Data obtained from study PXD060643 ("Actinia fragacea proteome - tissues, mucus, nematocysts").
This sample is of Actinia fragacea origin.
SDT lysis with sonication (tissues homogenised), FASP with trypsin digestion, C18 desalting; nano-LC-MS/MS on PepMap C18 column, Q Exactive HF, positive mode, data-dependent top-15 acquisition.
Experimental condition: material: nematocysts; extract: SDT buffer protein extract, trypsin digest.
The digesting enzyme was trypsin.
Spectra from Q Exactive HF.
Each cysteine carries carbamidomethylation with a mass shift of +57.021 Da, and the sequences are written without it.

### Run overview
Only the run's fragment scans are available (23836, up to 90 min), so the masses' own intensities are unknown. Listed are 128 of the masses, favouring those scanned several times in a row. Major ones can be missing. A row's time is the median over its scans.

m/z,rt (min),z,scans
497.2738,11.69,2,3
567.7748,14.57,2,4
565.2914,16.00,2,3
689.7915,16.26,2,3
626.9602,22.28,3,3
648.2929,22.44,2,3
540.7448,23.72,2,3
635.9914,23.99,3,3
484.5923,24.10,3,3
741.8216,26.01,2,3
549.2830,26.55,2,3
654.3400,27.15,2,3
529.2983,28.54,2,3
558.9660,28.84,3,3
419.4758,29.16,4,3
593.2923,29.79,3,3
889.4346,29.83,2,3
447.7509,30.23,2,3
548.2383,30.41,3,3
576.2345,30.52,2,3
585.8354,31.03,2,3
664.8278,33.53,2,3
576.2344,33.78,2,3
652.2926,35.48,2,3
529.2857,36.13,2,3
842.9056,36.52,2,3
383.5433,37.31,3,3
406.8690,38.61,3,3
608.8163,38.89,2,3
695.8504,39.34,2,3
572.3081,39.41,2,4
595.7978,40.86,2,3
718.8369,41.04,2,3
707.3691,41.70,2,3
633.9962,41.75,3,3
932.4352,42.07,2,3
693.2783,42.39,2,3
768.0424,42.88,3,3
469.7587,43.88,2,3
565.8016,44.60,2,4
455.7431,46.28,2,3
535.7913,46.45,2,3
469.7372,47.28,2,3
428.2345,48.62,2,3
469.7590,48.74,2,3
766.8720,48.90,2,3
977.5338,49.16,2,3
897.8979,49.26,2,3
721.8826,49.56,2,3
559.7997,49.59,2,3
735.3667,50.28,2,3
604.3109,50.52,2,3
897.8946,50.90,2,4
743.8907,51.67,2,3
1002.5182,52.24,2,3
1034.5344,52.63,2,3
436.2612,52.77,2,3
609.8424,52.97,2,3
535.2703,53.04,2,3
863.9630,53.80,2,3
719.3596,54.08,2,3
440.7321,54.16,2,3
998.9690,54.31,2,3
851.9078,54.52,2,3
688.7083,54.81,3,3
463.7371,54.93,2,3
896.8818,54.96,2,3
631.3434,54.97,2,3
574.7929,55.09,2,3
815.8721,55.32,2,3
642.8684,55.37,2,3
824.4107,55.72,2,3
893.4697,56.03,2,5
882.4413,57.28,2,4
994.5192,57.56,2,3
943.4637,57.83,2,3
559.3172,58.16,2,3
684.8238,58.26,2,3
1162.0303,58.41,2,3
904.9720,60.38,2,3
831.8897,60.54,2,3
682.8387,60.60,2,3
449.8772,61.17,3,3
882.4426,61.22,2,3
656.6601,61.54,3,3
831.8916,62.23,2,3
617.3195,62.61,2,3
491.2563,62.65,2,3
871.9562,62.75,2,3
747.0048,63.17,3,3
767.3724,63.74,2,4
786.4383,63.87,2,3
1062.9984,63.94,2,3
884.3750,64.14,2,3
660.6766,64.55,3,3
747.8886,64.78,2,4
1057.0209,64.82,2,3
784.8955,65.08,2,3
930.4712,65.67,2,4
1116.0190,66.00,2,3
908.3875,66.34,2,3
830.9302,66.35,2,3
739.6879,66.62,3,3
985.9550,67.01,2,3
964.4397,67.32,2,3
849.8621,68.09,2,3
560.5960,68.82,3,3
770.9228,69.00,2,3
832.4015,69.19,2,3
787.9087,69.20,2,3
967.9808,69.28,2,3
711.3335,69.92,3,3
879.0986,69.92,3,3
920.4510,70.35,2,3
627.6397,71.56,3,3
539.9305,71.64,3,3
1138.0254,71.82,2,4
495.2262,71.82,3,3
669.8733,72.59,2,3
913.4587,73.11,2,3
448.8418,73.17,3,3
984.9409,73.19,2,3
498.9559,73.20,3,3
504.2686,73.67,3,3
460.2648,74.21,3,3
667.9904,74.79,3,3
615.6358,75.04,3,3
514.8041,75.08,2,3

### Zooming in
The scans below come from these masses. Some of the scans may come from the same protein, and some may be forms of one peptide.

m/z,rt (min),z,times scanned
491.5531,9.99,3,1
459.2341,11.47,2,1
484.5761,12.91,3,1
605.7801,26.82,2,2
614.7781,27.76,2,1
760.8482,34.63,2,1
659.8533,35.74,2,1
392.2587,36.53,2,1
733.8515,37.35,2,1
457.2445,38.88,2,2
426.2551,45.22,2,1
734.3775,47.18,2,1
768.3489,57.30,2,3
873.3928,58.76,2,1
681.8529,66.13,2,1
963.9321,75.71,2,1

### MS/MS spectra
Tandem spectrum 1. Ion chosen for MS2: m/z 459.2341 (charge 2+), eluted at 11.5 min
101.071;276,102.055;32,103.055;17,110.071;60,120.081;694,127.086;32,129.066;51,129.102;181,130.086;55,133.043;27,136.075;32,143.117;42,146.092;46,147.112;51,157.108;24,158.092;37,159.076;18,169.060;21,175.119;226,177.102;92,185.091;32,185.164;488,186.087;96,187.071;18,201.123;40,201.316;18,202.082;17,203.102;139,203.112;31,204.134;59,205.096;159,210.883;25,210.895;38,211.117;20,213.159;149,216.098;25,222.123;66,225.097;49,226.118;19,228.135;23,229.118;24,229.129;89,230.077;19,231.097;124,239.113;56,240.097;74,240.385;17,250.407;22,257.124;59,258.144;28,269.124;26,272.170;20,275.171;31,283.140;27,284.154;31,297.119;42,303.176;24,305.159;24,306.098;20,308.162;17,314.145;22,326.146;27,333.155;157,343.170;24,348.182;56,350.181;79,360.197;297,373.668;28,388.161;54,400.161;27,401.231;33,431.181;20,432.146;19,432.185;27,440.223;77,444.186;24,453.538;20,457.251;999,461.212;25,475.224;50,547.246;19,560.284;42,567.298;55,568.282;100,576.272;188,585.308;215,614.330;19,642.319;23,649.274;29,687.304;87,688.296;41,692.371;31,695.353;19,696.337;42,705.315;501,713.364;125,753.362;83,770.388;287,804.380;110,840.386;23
Best match: FGQQPGQR (near certain)
Protein: Extensin-like (LOC116293475, A0A6P8HK62, Actinia tenebrosa)
Assignments: 457.251 = y4 | 120.081 = imm. F | 360.197 = y3 | 770.388 = y7 | 101.071 = imm. Q | 175.119 = y1 | 585.308 = y5 | 205.096 = b2 | 333.155 = b3 | 713.364 = y6 | 568.282 = y5-NH3 | 186.087 = int. GQ | 177.102 = a2 | 229.129 = y4^2+ | 753.362 = y7-NH3 | 440.223 = y4-NH3 | 257.124 = int. QQ | 696.337 = y6-NH3 | 158.092 = y1-NH3 | 283.140 = int. QPG | 461.212 = b4 | 444.186 = b4-NH3 | 303.176 = y2 | 343.170 = y3-NH3 | 305.159 = a3 | 157.108 = y1-H2O | 314.145 = int. GQQ | 226.118 = int. QP

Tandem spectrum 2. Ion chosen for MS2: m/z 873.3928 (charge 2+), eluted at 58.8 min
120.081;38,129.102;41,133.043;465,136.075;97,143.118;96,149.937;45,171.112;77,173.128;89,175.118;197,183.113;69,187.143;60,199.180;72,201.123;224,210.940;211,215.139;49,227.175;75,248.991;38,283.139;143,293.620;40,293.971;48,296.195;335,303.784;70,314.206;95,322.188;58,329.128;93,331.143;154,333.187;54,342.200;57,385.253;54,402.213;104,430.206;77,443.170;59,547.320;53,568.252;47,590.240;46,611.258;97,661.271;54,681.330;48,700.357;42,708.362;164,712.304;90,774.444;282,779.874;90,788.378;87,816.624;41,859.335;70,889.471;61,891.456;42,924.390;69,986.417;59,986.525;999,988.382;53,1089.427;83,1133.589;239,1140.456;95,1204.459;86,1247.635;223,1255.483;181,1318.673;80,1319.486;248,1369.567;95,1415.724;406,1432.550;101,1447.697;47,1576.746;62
Best match: ISLLDDTEM[+15.9949]TCEFR (near certain)
Protein: FERM domain-containing protein 5-like (LOC116294208, A0A6P8HMN5, Actinia tenebrosa)
Assignments: 133.043 = imm. C(cam) | 296.195 = b3-H2O | 1319.486 = y10 | 201.123 = b2 | 175.118 = y1 | 1255.483 = y10-CH4SO | 1432.550 = y11 | 611.258 = y4 | 314.206 = b3 | 1140.456 = y9-CH4SO | 712.304 = y5 | 173.128 = a2 | 1204.459 = y9 | 1089.427 = y8 | 859.335 = y6 | 183.113 = b2-H2O | 322.188 = y2 | 342.200 = int. LLD | 988.382 = y7 | 120.081 = imm. F

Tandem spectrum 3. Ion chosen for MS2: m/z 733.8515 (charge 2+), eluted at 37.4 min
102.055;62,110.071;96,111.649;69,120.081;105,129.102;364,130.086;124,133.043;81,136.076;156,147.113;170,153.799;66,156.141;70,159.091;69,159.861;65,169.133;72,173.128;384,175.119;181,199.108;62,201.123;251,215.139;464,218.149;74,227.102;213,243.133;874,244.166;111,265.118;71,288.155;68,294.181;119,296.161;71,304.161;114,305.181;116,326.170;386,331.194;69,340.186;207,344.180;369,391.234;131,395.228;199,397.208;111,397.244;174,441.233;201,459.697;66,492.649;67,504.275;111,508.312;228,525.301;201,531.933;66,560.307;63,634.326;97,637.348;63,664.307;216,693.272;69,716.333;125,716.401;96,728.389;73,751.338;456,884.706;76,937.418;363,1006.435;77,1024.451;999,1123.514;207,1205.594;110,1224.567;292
Best match: LETVSWSCQASAK (near certain)
Protein: Ubiquitin carboxyl-terminal hydrolase 7-like (LOC116302692, A0A6P8IMX9, Actinia tenebrosa)
Assignments: 1024.451 = y9 | 243.133 = b2 | 215.139 = a2 | 751.338 = y7 | 326.170 = b3-H2O | 344.180 = b3 | 129.102 = y1-H2O | 937.418 = y8 | 1224.567 = y11 | 201.123 = y2-NH3 | 664.307 = y6 | 1123.514 = y10 | 147.113 = y1 | 130.086 = y1-NH3 | 305.181 = y3 | 504.275 = y5 | 133.043 = imm. C(cam) | 1006.435 = y9-H2O | 218.149 = y2 | 159.091 = imm. W | 288.155 = y3-NH3 | 102.055 = imm. E

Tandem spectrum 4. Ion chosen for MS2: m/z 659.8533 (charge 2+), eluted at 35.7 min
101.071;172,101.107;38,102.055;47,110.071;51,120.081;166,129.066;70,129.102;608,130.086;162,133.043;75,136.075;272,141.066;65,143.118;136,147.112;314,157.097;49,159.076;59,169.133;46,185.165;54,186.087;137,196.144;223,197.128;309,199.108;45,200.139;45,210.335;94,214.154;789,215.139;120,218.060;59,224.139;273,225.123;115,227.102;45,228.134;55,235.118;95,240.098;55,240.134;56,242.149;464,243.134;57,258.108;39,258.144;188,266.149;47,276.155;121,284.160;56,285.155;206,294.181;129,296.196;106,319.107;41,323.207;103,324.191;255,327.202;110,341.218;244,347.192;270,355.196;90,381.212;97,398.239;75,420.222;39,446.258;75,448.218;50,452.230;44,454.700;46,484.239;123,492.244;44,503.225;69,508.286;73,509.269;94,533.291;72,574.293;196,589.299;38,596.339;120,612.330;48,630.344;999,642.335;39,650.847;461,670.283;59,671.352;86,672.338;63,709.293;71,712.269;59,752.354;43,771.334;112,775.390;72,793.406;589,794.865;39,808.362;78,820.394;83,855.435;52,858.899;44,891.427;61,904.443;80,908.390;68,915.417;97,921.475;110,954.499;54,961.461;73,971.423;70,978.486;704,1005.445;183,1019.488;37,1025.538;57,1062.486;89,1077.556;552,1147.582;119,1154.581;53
Best match: QLVGQYPSVAEK (near certain)
Protein: FERM domain-containing protein 5-like (LOC116294208, A0A6P8HMN5, Actinia tenebrosa)
Assignments: 630.344 = y6 | 214.154 = a2 | 978.486 = y9 | 129.102 = y1-H2O | 793.406 = y7 | 1077.556 = y10 | 242.149 = b2 | 650.847 = precursor-H2O^2+ | 147.112 = y1 | 224.139 = b2-H2O | 136.075 = imm. Y | 347.192 = y3 | 324.191 = b3-NH3 | 341.218 = b3 | 285.155 = int. VGQ | 258.144 = y2-H2O | 101.071 = a1 | 130.086 = y1-NH3 | 186.087 = int. GQ | 484.239 = int. PSVAE | 276.155 = y2 | 225.123 = b2-NH3 | 323.207 = b3-H2O | 381.212 = b4-NH3 | 509.269 = b5-NH3 | 355.196 = int. PSVA | 671.352 = b6-H2O | 904.443 = y8-NH3 | 398.239 = b4 | 446.258 = y4 | 508.286 = b5-H2O | 961.461 = y9-NH3 | 533.291 = y5 | 775.390 = y7-H2O | 672.338 = b6-NH3 | 1025.538 = b10-H2O | 284.160 = int. PSV | 954.499 = b9-H2O | 1154.581 = b11-H2O | 855.435 = b8-H2O | 448.218 = int. VGQY | 157.097 = int. VG | 612.330 = y6-H2O | 266.149 = int. PSV-H2O | 102.055 = imm. E | 452.230 = y8-H2O^2+ | 101.107 = imm. K

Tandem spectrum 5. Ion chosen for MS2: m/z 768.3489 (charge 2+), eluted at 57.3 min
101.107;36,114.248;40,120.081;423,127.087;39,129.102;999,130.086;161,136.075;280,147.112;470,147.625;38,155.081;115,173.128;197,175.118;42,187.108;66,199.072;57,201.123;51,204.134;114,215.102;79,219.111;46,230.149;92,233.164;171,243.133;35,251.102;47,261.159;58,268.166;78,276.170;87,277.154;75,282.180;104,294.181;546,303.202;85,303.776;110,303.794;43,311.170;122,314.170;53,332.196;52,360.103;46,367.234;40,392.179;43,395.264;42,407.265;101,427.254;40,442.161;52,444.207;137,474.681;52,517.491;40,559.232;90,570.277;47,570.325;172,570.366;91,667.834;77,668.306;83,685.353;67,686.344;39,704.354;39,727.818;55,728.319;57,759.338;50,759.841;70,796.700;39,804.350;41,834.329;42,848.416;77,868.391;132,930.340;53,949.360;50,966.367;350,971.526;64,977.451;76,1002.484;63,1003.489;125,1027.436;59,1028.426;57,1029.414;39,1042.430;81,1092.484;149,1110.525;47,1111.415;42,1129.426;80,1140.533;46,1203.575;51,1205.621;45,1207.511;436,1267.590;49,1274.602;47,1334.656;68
Best match: [+42.0106]-GTKDDEYDYLFK (near certain)
Protein: Ras-related protein Rab-11A (LOC116288178, A0A6P8H5U2, Actinia tenebrosa)
Assignments: 129.102 = y1-H2O | 294.181 = y2 | 147.112 = y1 | 1207.511 = y9 | 120.081 = imm. F | 966.367 = b8 | 136.075 = imm. Y | 570.325 = y4 | 233.164 = int. LF-CO | 130.086 = y1-NH3 | 1092.484 = y8 | 444.207 = b4 | 311.170 = b3-H2O | 407.265 = y3 | 230.149 = int. TK | 559.232 = b5 | 276.170 = y2-H2O | 668.306 = y10^2+ | 1129.426 = b9 | 848.416 = y6 | 977.451 = y7 | 277.154 = y2-NH3 | 759.841 = precursor-H2O^2+ iso1 | 685.353 = y5 | 261.159 = int. LF | 442.161 = int. YDY | 474.681 = b8-H2O^2+ | 759.338 = precursor-H2O^2+ | 360.103 = int. DDE | 392.179 = int. DYL | 1111.415 = b9-H2O | 101.107 = imm. K

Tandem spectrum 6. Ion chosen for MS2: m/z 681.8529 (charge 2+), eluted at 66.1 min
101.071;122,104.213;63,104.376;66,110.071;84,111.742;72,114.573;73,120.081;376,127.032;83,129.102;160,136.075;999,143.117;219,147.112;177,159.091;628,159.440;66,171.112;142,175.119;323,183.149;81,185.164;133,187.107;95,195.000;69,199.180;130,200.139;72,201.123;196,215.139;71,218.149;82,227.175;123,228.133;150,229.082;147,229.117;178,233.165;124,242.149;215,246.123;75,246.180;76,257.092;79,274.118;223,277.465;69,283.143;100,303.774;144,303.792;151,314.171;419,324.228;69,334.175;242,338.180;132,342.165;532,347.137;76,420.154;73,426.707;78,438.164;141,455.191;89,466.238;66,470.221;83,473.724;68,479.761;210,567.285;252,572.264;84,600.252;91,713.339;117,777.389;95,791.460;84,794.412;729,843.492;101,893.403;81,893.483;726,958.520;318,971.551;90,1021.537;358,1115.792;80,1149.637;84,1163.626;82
Best match: [+42.0106]-ADLQVNLTQYR (near certain)
Protein: Survival of motor neuron-related-splicing factor 30 (LOC116298160, A0A6P8I3I0, Actinia tenebrosa)
Assignments: 136.075 = imm. Y | 794.412 = y6 | 893.483 = y7 | 342.165 = b3 | 314.171 = a3 | 1021.537 = y8 | 175.119 = y1 | 567.285 = y4 | 242.149 = int. LQ | 201.123 = int. DL-CO | 229.117 = int. DL | 228.133 = int. QV | 229.082 = b2 | 338.180 = y2 | 101.071 = imm. Q | 777.389 = y6-NH3 | 470.221 = b4 | 200.139 = int. QV-CO | 215.139 = int. LT | 466.238 = y3

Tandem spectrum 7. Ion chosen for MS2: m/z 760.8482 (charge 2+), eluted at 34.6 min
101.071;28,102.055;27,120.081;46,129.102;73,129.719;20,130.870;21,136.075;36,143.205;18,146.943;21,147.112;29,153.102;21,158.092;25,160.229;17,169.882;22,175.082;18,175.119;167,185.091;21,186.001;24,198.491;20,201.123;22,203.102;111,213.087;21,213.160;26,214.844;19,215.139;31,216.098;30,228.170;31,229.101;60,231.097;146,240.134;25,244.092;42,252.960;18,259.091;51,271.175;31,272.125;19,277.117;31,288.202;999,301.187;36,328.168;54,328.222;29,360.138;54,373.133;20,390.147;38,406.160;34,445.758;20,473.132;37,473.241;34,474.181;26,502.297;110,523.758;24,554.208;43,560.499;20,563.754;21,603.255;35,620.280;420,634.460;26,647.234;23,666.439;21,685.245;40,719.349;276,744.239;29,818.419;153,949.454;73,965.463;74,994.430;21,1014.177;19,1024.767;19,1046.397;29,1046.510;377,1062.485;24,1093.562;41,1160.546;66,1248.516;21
Best match: TEENPMVVPTCSR isolated at M+1 (near certain)
Protein: Valine--tRNA ligase (LOC116300703, A0A6P8IFF6, Actinia tenebrosa)
Assignments: 620.280 = y5 | 1046.510 = y9 | 719.349 = y6 | 175.119 = y1 | 818.419 = y7 | 231.097 = b2 | 203.102 = a2 | 949.454 = y8 | 1160.546 = y10 | 229.101 = int. PM | 328.168 = int. PMV | 360.138 = b3 | 259.091 = int. EE | 554.208 = b5-NH3 | 244.092 = int. EN | 685.245 = b6-NH3 | 603.255 = y5-NH3 | 216.098 = int. EN-CO | 102.055 = imm. E | 474.181 = b4 | 158.092 = y1-NH3 | 523.758 = y9^2+ | 213.087 = b2-H2O | 373.133 = int. EEN

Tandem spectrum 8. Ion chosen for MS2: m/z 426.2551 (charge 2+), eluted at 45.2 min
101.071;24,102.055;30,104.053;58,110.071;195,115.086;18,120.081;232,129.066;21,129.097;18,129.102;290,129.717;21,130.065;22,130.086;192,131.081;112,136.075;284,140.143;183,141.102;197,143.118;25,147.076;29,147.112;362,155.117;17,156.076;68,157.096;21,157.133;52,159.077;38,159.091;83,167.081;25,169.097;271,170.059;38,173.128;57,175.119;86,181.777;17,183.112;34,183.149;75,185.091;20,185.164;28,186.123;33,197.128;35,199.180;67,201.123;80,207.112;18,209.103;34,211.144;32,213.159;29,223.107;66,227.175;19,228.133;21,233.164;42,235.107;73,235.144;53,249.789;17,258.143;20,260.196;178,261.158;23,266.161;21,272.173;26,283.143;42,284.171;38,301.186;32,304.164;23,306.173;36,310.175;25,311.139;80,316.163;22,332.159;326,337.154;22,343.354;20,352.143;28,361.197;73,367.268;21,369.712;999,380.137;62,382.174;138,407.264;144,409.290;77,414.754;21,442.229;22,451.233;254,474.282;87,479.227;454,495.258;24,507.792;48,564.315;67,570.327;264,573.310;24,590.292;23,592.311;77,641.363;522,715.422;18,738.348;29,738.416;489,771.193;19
Best match: IPAYFIK (near certain)
Protein: Valine--tRNA ligase (LOC116300703, A0A6P8IFF6, Actinia tenebrosa)
Assignments: 369.712 = y6^2+ | 641.363 = y5 | 738.416 = y6 | 479.227 = int. PAYF | 147.112 = y1 | 332.159 = int. PAY | 129.102 = y1-H2O | 136.075 = imm. Y | 169.097 = int. PA | 570.327 = y4 | 120.081 = imm. F | 141.102 = int. PA-CO | 130.086 = y1-NH3 | 260.196 = y2 | 407.264 = y3 | 382.174 = int. AYF | 311.139 = int. YF | 592.311 = b5 | 183.149 = a2 | 361.197 = y6-NH3^2+ | 235.107 = int. AY | 564.315 = a5 | 283.143 = int. YF-CO | 233.164 = int. FI-CO | 211.144 = b2 | 495.258 = int. AYFI | 261.158 = int. FI | 207.112 = int. AY-CO

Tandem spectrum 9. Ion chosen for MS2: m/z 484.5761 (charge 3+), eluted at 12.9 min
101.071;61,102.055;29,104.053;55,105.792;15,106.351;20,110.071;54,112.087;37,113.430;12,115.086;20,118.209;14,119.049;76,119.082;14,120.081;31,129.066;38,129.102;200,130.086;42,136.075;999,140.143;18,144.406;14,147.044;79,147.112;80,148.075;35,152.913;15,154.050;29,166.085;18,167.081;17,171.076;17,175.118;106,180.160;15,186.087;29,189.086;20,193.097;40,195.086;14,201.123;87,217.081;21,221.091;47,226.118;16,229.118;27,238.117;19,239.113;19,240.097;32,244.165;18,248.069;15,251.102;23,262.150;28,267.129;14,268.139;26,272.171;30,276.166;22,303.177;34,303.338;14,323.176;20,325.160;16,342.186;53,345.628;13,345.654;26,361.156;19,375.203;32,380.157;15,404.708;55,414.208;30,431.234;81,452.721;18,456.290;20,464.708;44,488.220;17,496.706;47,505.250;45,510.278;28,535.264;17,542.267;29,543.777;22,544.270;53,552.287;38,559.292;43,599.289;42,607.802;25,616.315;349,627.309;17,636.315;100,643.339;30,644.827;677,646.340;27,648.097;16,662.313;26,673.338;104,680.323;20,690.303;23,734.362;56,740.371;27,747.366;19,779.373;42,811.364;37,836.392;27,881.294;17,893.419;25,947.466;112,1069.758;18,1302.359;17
Best match: unknown

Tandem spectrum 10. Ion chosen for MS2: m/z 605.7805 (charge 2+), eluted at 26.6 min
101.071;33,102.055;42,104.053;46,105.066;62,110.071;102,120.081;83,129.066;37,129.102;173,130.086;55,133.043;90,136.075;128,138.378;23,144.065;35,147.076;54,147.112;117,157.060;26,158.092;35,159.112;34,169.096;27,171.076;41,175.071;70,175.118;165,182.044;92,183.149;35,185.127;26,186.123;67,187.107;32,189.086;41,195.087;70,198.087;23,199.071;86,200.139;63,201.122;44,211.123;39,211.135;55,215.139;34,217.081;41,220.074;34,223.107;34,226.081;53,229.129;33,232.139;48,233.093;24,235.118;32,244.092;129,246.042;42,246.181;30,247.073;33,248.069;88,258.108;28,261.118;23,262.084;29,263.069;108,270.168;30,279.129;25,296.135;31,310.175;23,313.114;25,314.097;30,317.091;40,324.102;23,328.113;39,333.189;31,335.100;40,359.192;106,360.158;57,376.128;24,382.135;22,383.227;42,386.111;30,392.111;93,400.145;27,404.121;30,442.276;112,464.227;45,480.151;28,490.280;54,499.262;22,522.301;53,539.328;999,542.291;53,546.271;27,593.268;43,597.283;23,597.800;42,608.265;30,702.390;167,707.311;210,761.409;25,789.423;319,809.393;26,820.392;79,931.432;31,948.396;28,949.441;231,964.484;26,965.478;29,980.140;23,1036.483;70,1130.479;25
Best match: no reliable match

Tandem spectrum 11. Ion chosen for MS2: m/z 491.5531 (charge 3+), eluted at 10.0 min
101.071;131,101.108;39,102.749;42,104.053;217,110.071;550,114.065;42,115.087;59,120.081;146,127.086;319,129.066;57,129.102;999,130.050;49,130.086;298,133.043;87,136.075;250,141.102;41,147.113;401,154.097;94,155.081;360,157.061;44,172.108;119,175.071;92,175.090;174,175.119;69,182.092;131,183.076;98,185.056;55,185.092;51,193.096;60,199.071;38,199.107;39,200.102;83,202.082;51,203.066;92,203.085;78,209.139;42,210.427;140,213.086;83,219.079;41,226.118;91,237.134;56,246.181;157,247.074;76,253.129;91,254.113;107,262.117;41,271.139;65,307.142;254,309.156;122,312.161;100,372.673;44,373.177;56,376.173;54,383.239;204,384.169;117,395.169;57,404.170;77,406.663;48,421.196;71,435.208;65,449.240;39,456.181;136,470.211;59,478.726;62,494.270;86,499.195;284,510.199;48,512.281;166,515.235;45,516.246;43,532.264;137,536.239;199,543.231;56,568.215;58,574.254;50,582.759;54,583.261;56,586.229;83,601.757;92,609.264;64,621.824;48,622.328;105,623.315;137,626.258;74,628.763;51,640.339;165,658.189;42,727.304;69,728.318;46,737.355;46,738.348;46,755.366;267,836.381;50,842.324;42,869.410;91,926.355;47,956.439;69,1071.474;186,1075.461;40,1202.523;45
Best match: QAAMDSNDQEHVK (near certain)
Protein: gamma-glutamylcyclotransferase (LOC116287196, A0A6P8H2P5, Actinia tenebrosa)
Assignments: 129.102 = y1-H2O | 110.071 = imm. H | 147.113 = y1 | 130.086 = y1-NH3 | 499.195 = b5-H2O | 755.366 = y6 | 104.053 = imm. M | 383.239 = y3 | 536.239 = y9^2+ | 1071.474 = y9 | 175.090 = int. AM-CO | 512.281 = y4 | 640.339 = y5 | 246.181 = y2 | 623.315 = y5-NH3 | 182.092 = b2-H2O | 101.071 = a1 | 172.108 = a2 | 384.169 = b4-H2O | 254.113 = b3-NH3 | 622.328 = y5-H2O | 312.161 = y5-NH3^2+ | 183.076 = b2-NH3 | 203.066 = int. DS | 601.757 = y10^2+ | 175.071 = int. DS-CO | 869.410 = y7 | 253.129 = b3-H2O | 494.270 = y4-H2O | 586.229 = b6-H2O | 200.102 = b2 | 203.085 = int. AM | 247.074 = int. MD | 956.439 = y8 | 271.139 = b3 | 435.208 = y7^2+ | 478.726 = y8^2+ | 470.211 = y8-NH3^2+ | 395.169 = int. QEH | 237.134 = int. HV | 185.056 = int. DS-H2O | 628.763 = y11-NH3^2+ | 202.082 = int. SN | 737.355 = y6-H2O | 209.139 = int. HV-CO | 219.079 = int. MD-CO | 101.108 = imm. K

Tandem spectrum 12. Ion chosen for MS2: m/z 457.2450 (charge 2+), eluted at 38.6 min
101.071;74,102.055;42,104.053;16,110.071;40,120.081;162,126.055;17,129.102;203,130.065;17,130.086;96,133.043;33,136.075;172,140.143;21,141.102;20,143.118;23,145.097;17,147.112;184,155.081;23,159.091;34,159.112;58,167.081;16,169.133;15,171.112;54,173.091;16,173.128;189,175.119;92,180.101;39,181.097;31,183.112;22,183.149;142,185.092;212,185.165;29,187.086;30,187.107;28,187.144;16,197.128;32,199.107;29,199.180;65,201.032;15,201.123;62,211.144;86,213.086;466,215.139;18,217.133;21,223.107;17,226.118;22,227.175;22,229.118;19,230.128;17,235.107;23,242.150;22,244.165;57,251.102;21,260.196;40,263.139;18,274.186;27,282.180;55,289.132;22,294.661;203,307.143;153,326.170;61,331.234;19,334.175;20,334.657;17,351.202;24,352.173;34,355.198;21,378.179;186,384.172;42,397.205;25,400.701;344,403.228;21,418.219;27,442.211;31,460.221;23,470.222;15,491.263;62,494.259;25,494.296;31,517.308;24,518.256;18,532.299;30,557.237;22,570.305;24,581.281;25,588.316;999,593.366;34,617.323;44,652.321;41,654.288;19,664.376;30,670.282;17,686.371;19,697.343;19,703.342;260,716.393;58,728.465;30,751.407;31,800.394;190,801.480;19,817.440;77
Best match: LPDPLACK (near certain)
Protein: FERM domain-containing protein 5-like (LOC116294208, A0A6P8HMN5, Actinia tenebrosa)
Assignments: 588.316 = y5 | 213.086 = int. PD | 400.701 = y7^2+ | 703.342 = y6 | 185.092 = int. PD-CO | 294.661 = y5^2+ | 129.102 = y1-H2O | 800.394 = y7 | 378.179 = y3 | 147.112 = y1 | 307.143 = y2 | 183.149 = a2 | 130.086 = y1-NH3 | 211.144 = b2 | 491.263 = y4 | 326.170 = b3 | 282.180 = int. PLA | 352.173 = y6^2+ | 133.043 = imm. C(cam) | 442.211 = int. PLAC | 494.259 = int. PDPLA | 397.205 = int. DPLA | 289.132 = y2-H2O | 654.288 = int. PDPLAC

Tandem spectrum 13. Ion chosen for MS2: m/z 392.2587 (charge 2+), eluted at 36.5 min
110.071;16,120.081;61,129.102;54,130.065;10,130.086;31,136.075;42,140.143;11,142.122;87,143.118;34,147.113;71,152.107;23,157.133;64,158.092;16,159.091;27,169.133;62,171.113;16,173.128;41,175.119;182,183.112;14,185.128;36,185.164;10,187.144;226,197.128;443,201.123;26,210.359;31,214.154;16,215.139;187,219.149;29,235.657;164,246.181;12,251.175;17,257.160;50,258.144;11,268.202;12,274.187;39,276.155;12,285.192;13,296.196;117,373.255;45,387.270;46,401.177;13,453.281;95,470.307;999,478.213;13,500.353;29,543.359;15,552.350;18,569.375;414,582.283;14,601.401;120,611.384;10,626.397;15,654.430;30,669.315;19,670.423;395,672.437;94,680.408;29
Best match: ITVPVVR (near certain)
Protein: gamma-glutamylcyclotransferase (LOC116287196, A0A6P8H2P5, Actinia tenebrosa)
Assignments: 470.307 = y4 | 197.128 = b2-H2O | 569.375 = y5 | 670.423 = y6 | 187.144 = a2 | 215.139 = b2 | 175.119 = y1 | 235.657 = y4^2+ | 296.196 = b3-H2O | 453.281 = y4-NH3 | 257.160 = y2-NH3 | 373.255 = y3 | 173.128 = int. TV-CO | 274.187 = y2 | 201.123 = int. TV | 552.350 = y5-NH3 | 158.092 = y1-NH3 | 183.112 = int. TV-H2O | 285.192 = y5^2+

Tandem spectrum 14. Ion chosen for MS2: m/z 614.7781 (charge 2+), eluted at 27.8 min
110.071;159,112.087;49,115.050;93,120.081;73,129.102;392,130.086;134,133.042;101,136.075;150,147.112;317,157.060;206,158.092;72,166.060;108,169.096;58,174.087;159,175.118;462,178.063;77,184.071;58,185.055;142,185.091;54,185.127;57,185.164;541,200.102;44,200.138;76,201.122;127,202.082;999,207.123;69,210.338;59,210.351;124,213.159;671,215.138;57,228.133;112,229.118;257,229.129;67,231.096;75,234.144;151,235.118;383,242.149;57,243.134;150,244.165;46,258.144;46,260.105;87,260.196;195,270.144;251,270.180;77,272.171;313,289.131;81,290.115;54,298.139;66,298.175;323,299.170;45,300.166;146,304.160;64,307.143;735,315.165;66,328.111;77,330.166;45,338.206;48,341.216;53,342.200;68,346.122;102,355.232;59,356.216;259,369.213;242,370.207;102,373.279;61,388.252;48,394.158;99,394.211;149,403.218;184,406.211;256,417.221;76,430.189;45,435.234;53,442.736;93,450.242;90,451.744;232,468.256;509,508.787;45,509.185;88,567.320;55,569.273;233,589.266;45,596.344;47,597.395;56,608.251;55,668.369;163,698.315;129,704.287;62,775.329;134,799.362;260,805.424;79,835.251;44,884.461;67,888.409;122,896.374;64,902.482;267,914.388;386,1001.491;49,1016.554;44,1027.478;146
Best match: SNLDTEYVCK (near certain)
Protein: FERM domain-containing protein 5-like (LOC116294208, A0A6P8HMN5, Actinia tenebrosa)
Assignments: 202.082 = b2 | 307.143 = y2 | 129.102 = y1-H2O | 914.388 = y7 | 147.112 = y1 | 799.362 = y6 | 406.211 = y3 | 569.273 = y4 | 174.087 = a2 | 136.075 = imm. Y | 1027.478 = y8 | 185.055 = b2-NH3 | 130.086 = y1-NH3 | 698.315 = y5 | 346.122 = int. DTE | 133.042 = imm. C(cam) | 394.158 = int. TEY | 509.185 = int. DTEY | 289.131 = y2-H2O | 328.111 = int. DTE-H2O | 298.139 = b3-NH3 | 315.165 = b3 | 896.374 = y7-H2O | 184.071 = b2-H2O | 290.115 = y2-NH3 | 430.189 = b4 | 330.166 = int. LDT

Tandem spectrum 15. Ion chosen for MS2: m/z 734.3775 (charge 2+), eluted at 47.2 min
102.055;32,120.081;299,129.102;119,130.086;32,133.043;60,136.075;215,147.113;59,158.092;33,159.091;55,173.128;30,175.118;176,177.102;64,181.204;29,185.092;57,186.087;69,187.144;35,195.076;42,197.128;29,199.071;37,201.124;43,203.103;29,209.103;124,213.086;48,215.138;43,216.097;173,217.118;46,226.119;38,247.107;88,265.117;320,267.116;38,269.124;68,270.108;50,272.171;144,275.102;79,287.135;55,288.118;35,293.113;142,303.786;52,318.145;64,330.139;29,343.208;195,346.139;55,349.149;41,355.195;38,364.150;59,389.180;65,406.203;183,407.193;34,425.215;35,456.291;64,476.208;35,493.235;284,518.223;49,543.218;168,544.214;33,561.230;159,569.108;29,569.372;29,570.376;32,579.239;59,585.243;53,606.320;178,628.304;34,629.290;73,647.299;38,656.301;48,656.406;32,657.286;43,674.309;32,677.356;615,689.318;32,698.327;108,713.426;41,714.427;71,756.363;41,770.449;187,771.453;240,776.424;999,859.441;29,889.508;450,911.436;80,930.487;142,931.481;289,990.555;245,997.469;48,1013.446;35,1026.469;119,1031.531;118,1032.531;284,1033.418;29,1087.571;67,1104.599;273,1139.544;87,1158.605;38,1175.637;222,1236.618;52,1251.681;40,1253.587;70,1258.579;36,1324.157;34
Best match: EYANTIVALSGSSR (near certain)
Protein: Valine--tRNA ligase (LOC116300703, A0A6P8IFF6, Actinia tenebrosa)
Assignments: 776.424 = y8 | 677.356 = y7 | 889.508 = y9 | 265.117 = a2 | 493.235 = y5 | 1104.599 = y11 | 990.555 = y10 | 1175.637 = y12 | 136.075 = imm. Y | 406.203 = y4 | 606.320 = y6 | 175.118 = y1 | 216.097 = int. NT | 561.230 = b5-H2O | 293.113 = b2 | 275.102 = b2-H2O | 186.087 = int. AN | 269.124 = int. ANT-H2O | 1087.571 = y11-NH3 | 389.180 = y4-NH3 | 579.239 = b5 | 364.150 = b3 | 346.139 = b3-H2O | 287.135 = int. ANT | 215.138 = int. TI | 201.124 = int. LS | 349.149 = int. YAN | 1158.605 = y12-NH3 | 187.144 = int. TI-CO | 476.208 = y5-NH3 | 158.092 = y1-NH3 | 674.309 = b6-H2O | 102.055 = a1 | 173.128 = int. LS-CO | 197.128 = int. TI-H2O

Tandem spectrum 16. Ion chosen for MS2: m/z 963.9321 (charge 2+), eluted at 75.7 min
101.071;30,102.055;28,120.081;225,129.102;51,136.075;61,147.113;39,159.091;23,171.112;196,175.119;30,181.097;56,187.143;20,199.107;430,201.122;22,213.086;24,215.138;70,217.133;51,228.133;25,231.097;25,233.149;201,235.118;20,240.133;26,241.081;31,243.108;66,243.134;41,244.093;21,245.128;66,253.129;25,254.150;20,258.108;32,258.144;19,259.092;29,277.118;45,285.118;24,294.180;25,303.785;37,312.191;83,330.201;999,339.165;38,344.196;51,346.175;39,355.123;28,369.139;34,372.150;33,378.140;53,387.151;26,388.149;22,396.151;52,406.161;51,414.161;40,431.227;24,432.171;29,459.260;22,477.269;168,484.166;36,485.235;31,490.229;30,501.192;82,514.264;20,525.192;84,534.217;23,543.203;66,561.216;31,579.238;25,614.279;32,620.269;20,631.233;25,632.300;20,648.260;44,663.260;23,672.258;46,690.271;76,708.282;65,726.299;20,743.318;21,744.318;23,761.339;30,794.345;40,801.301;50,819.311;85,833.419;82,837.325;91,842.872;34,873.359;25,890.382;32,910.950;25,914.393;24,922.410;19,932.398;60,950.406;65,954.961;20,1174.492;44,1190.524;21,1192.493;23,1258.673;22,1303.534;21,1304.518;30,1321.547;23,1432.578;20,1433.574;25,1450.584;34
Best match: EGGSTEFEINQEEFPTL (near certain)
Protein: Plasminogen activator inhibitor 1 RNA-binding protein-like isoform X1 (LOC116301688, A0A6P8IIE3, Actinia tenebrosa)
Assignments: 330.201 = y3 | 199.107 = int. PT | 120.081 = imm. F | 233.149 = y2 | 171.112 = int. PT-CO | 477.269 = y4 | 837.325 = b8 | 819.311 = b8-H2O | 312.191 = y3-H2O | 501.192 = int. NQEE | 690.271 = b7-H2O | 215.138 = y2-H2O | 243.108 = int. NQ | 543.203 = b6-H2O | 245.128 = int. FP | 950.406 = b9 | 708.282 = b7 | 932.398 = b9-H2O | 181.097 = int. PT-H2O | 217.133 = int. FP-CO | 406.161 = int. EFE | 277.118 = int. EF | 1174.492 = b11-H2O | 243.134 = int. EI | 414.161 = b5-H2O | 346.175 = int. FPT | 369.139 = int. QEE-H2O | 1450.584 = b13 | 372.150 = int. NQE | 258.108 = int. QE | 485.235 = int. EINQ | 561.216 = b6 | 241.081 = int. EE-H2O | 1304.518 = b12-NH3 | 101.071 = imm. Q | 259.092 = int. EE | 432.171 = b5 | 102.055 = a1 | 387.151 = int. QEE | 231.097 = int. TE | 228.133 = int. IN | 1433.574 = b13-NH3 | 213.086 = int. TE-H2O | 534.217 = int. QEEF | 1321.547 = b12 | 388.149 = int. EFE-H2O | 459.260 = y4-H2O | 1303.534 = b12-H2O | 244.093 = b3 | 1432.578 = b13-H2O | 922.410 = a9

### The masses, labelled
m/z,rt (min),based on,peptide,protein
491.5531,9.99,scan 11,QAAMDSNDQEHVK,gamma-glutamylcyclotransferase (A0A6P8H2P5)
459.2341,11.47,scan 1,FGQQPGQR,Extensin-like (A0A6P8HK62)
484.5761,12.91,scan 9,unassigned,-
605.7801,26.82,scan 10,unassigned,-
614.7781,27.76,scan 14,SNLDTEYVCK,FERM domain-containing protein 5-like (A0A6P8HMN5)
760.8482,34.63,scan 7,TEENPMVVPTCSR isolated at M+1,Valine--tRNA ligase (A0A6P8IFF6)
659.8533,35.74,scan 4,QLVGQYPSVAEK,FERM domain-containing protein 5-like (A0A6P8HMN5)
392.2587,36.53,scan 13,ITVPVVR,gamma-glutamylcyclotransferase (A0A6P8H2P5)
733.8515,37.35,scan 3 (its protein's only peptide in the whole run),LETVSWSCQASAK,Ubiquitin carboxyl-terminal hydrolase 7-like (A0A6P8IMX9) (rests on one peptide)
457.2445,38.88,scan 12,LPDPLACK,FERM domain-containing protein 5-like (A0A6P8HMN5)
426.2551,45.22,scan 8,IPAYFIK,Valine--tRNA ligase (A0A6P8IFF6)
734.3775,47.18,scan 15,EYANTIVALSGSSR,Valine--tRNA ligase (A0A6P8IFF6)
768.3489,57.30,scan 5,[+42.0106]-GTKDDEYDYLFK,Ras-related protein Rab-11A (A0A6P8H5U2)
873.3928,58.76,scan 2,ISLLDDTEM[+15.9949]TCEFR,FERM domain-containing protein 5-like (A0A6P8HMN5)
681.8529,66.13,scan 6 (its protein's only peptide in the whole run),[+42.0106]-ADLQVNLTQYR,Survival of motor neuron-related-splicing factor 30 (A0A6P8I3I0) (rests on one peptide)
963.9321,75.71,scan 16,EGGSTEFEINQEEFPTL,Plasminogen activator inhibitor 1 RNA-binding protein-like isoform X1 (A0A6P8IIE3)

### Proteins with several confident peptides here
- Scans 2, 4, 12 and 14: 4 peptides of FERM domain-containing protein 5-like (LOC116294208, A0A6P8HMN5, Actinia tenebrosa). These scans cover residues 8-31, 179-190 and 270-277 of its 505 residues.
- Scans 7, 8 and 15: 3 peptides of Valine--tRNA ligase (LOC116300703, A0A6P8IFF6, Actinia tenebrosa). These scans cover residues 488-500, 566-572 and 982-995 of its 1096 residues.
- Scans 11 and 13: 2 peptides of gamma-glutamylcyclotransferase (LOC116287196, A0A6P8H2P5, Actinia tenebrosa). These scans cover residues 73-85 and 93-99 of its 153 residues.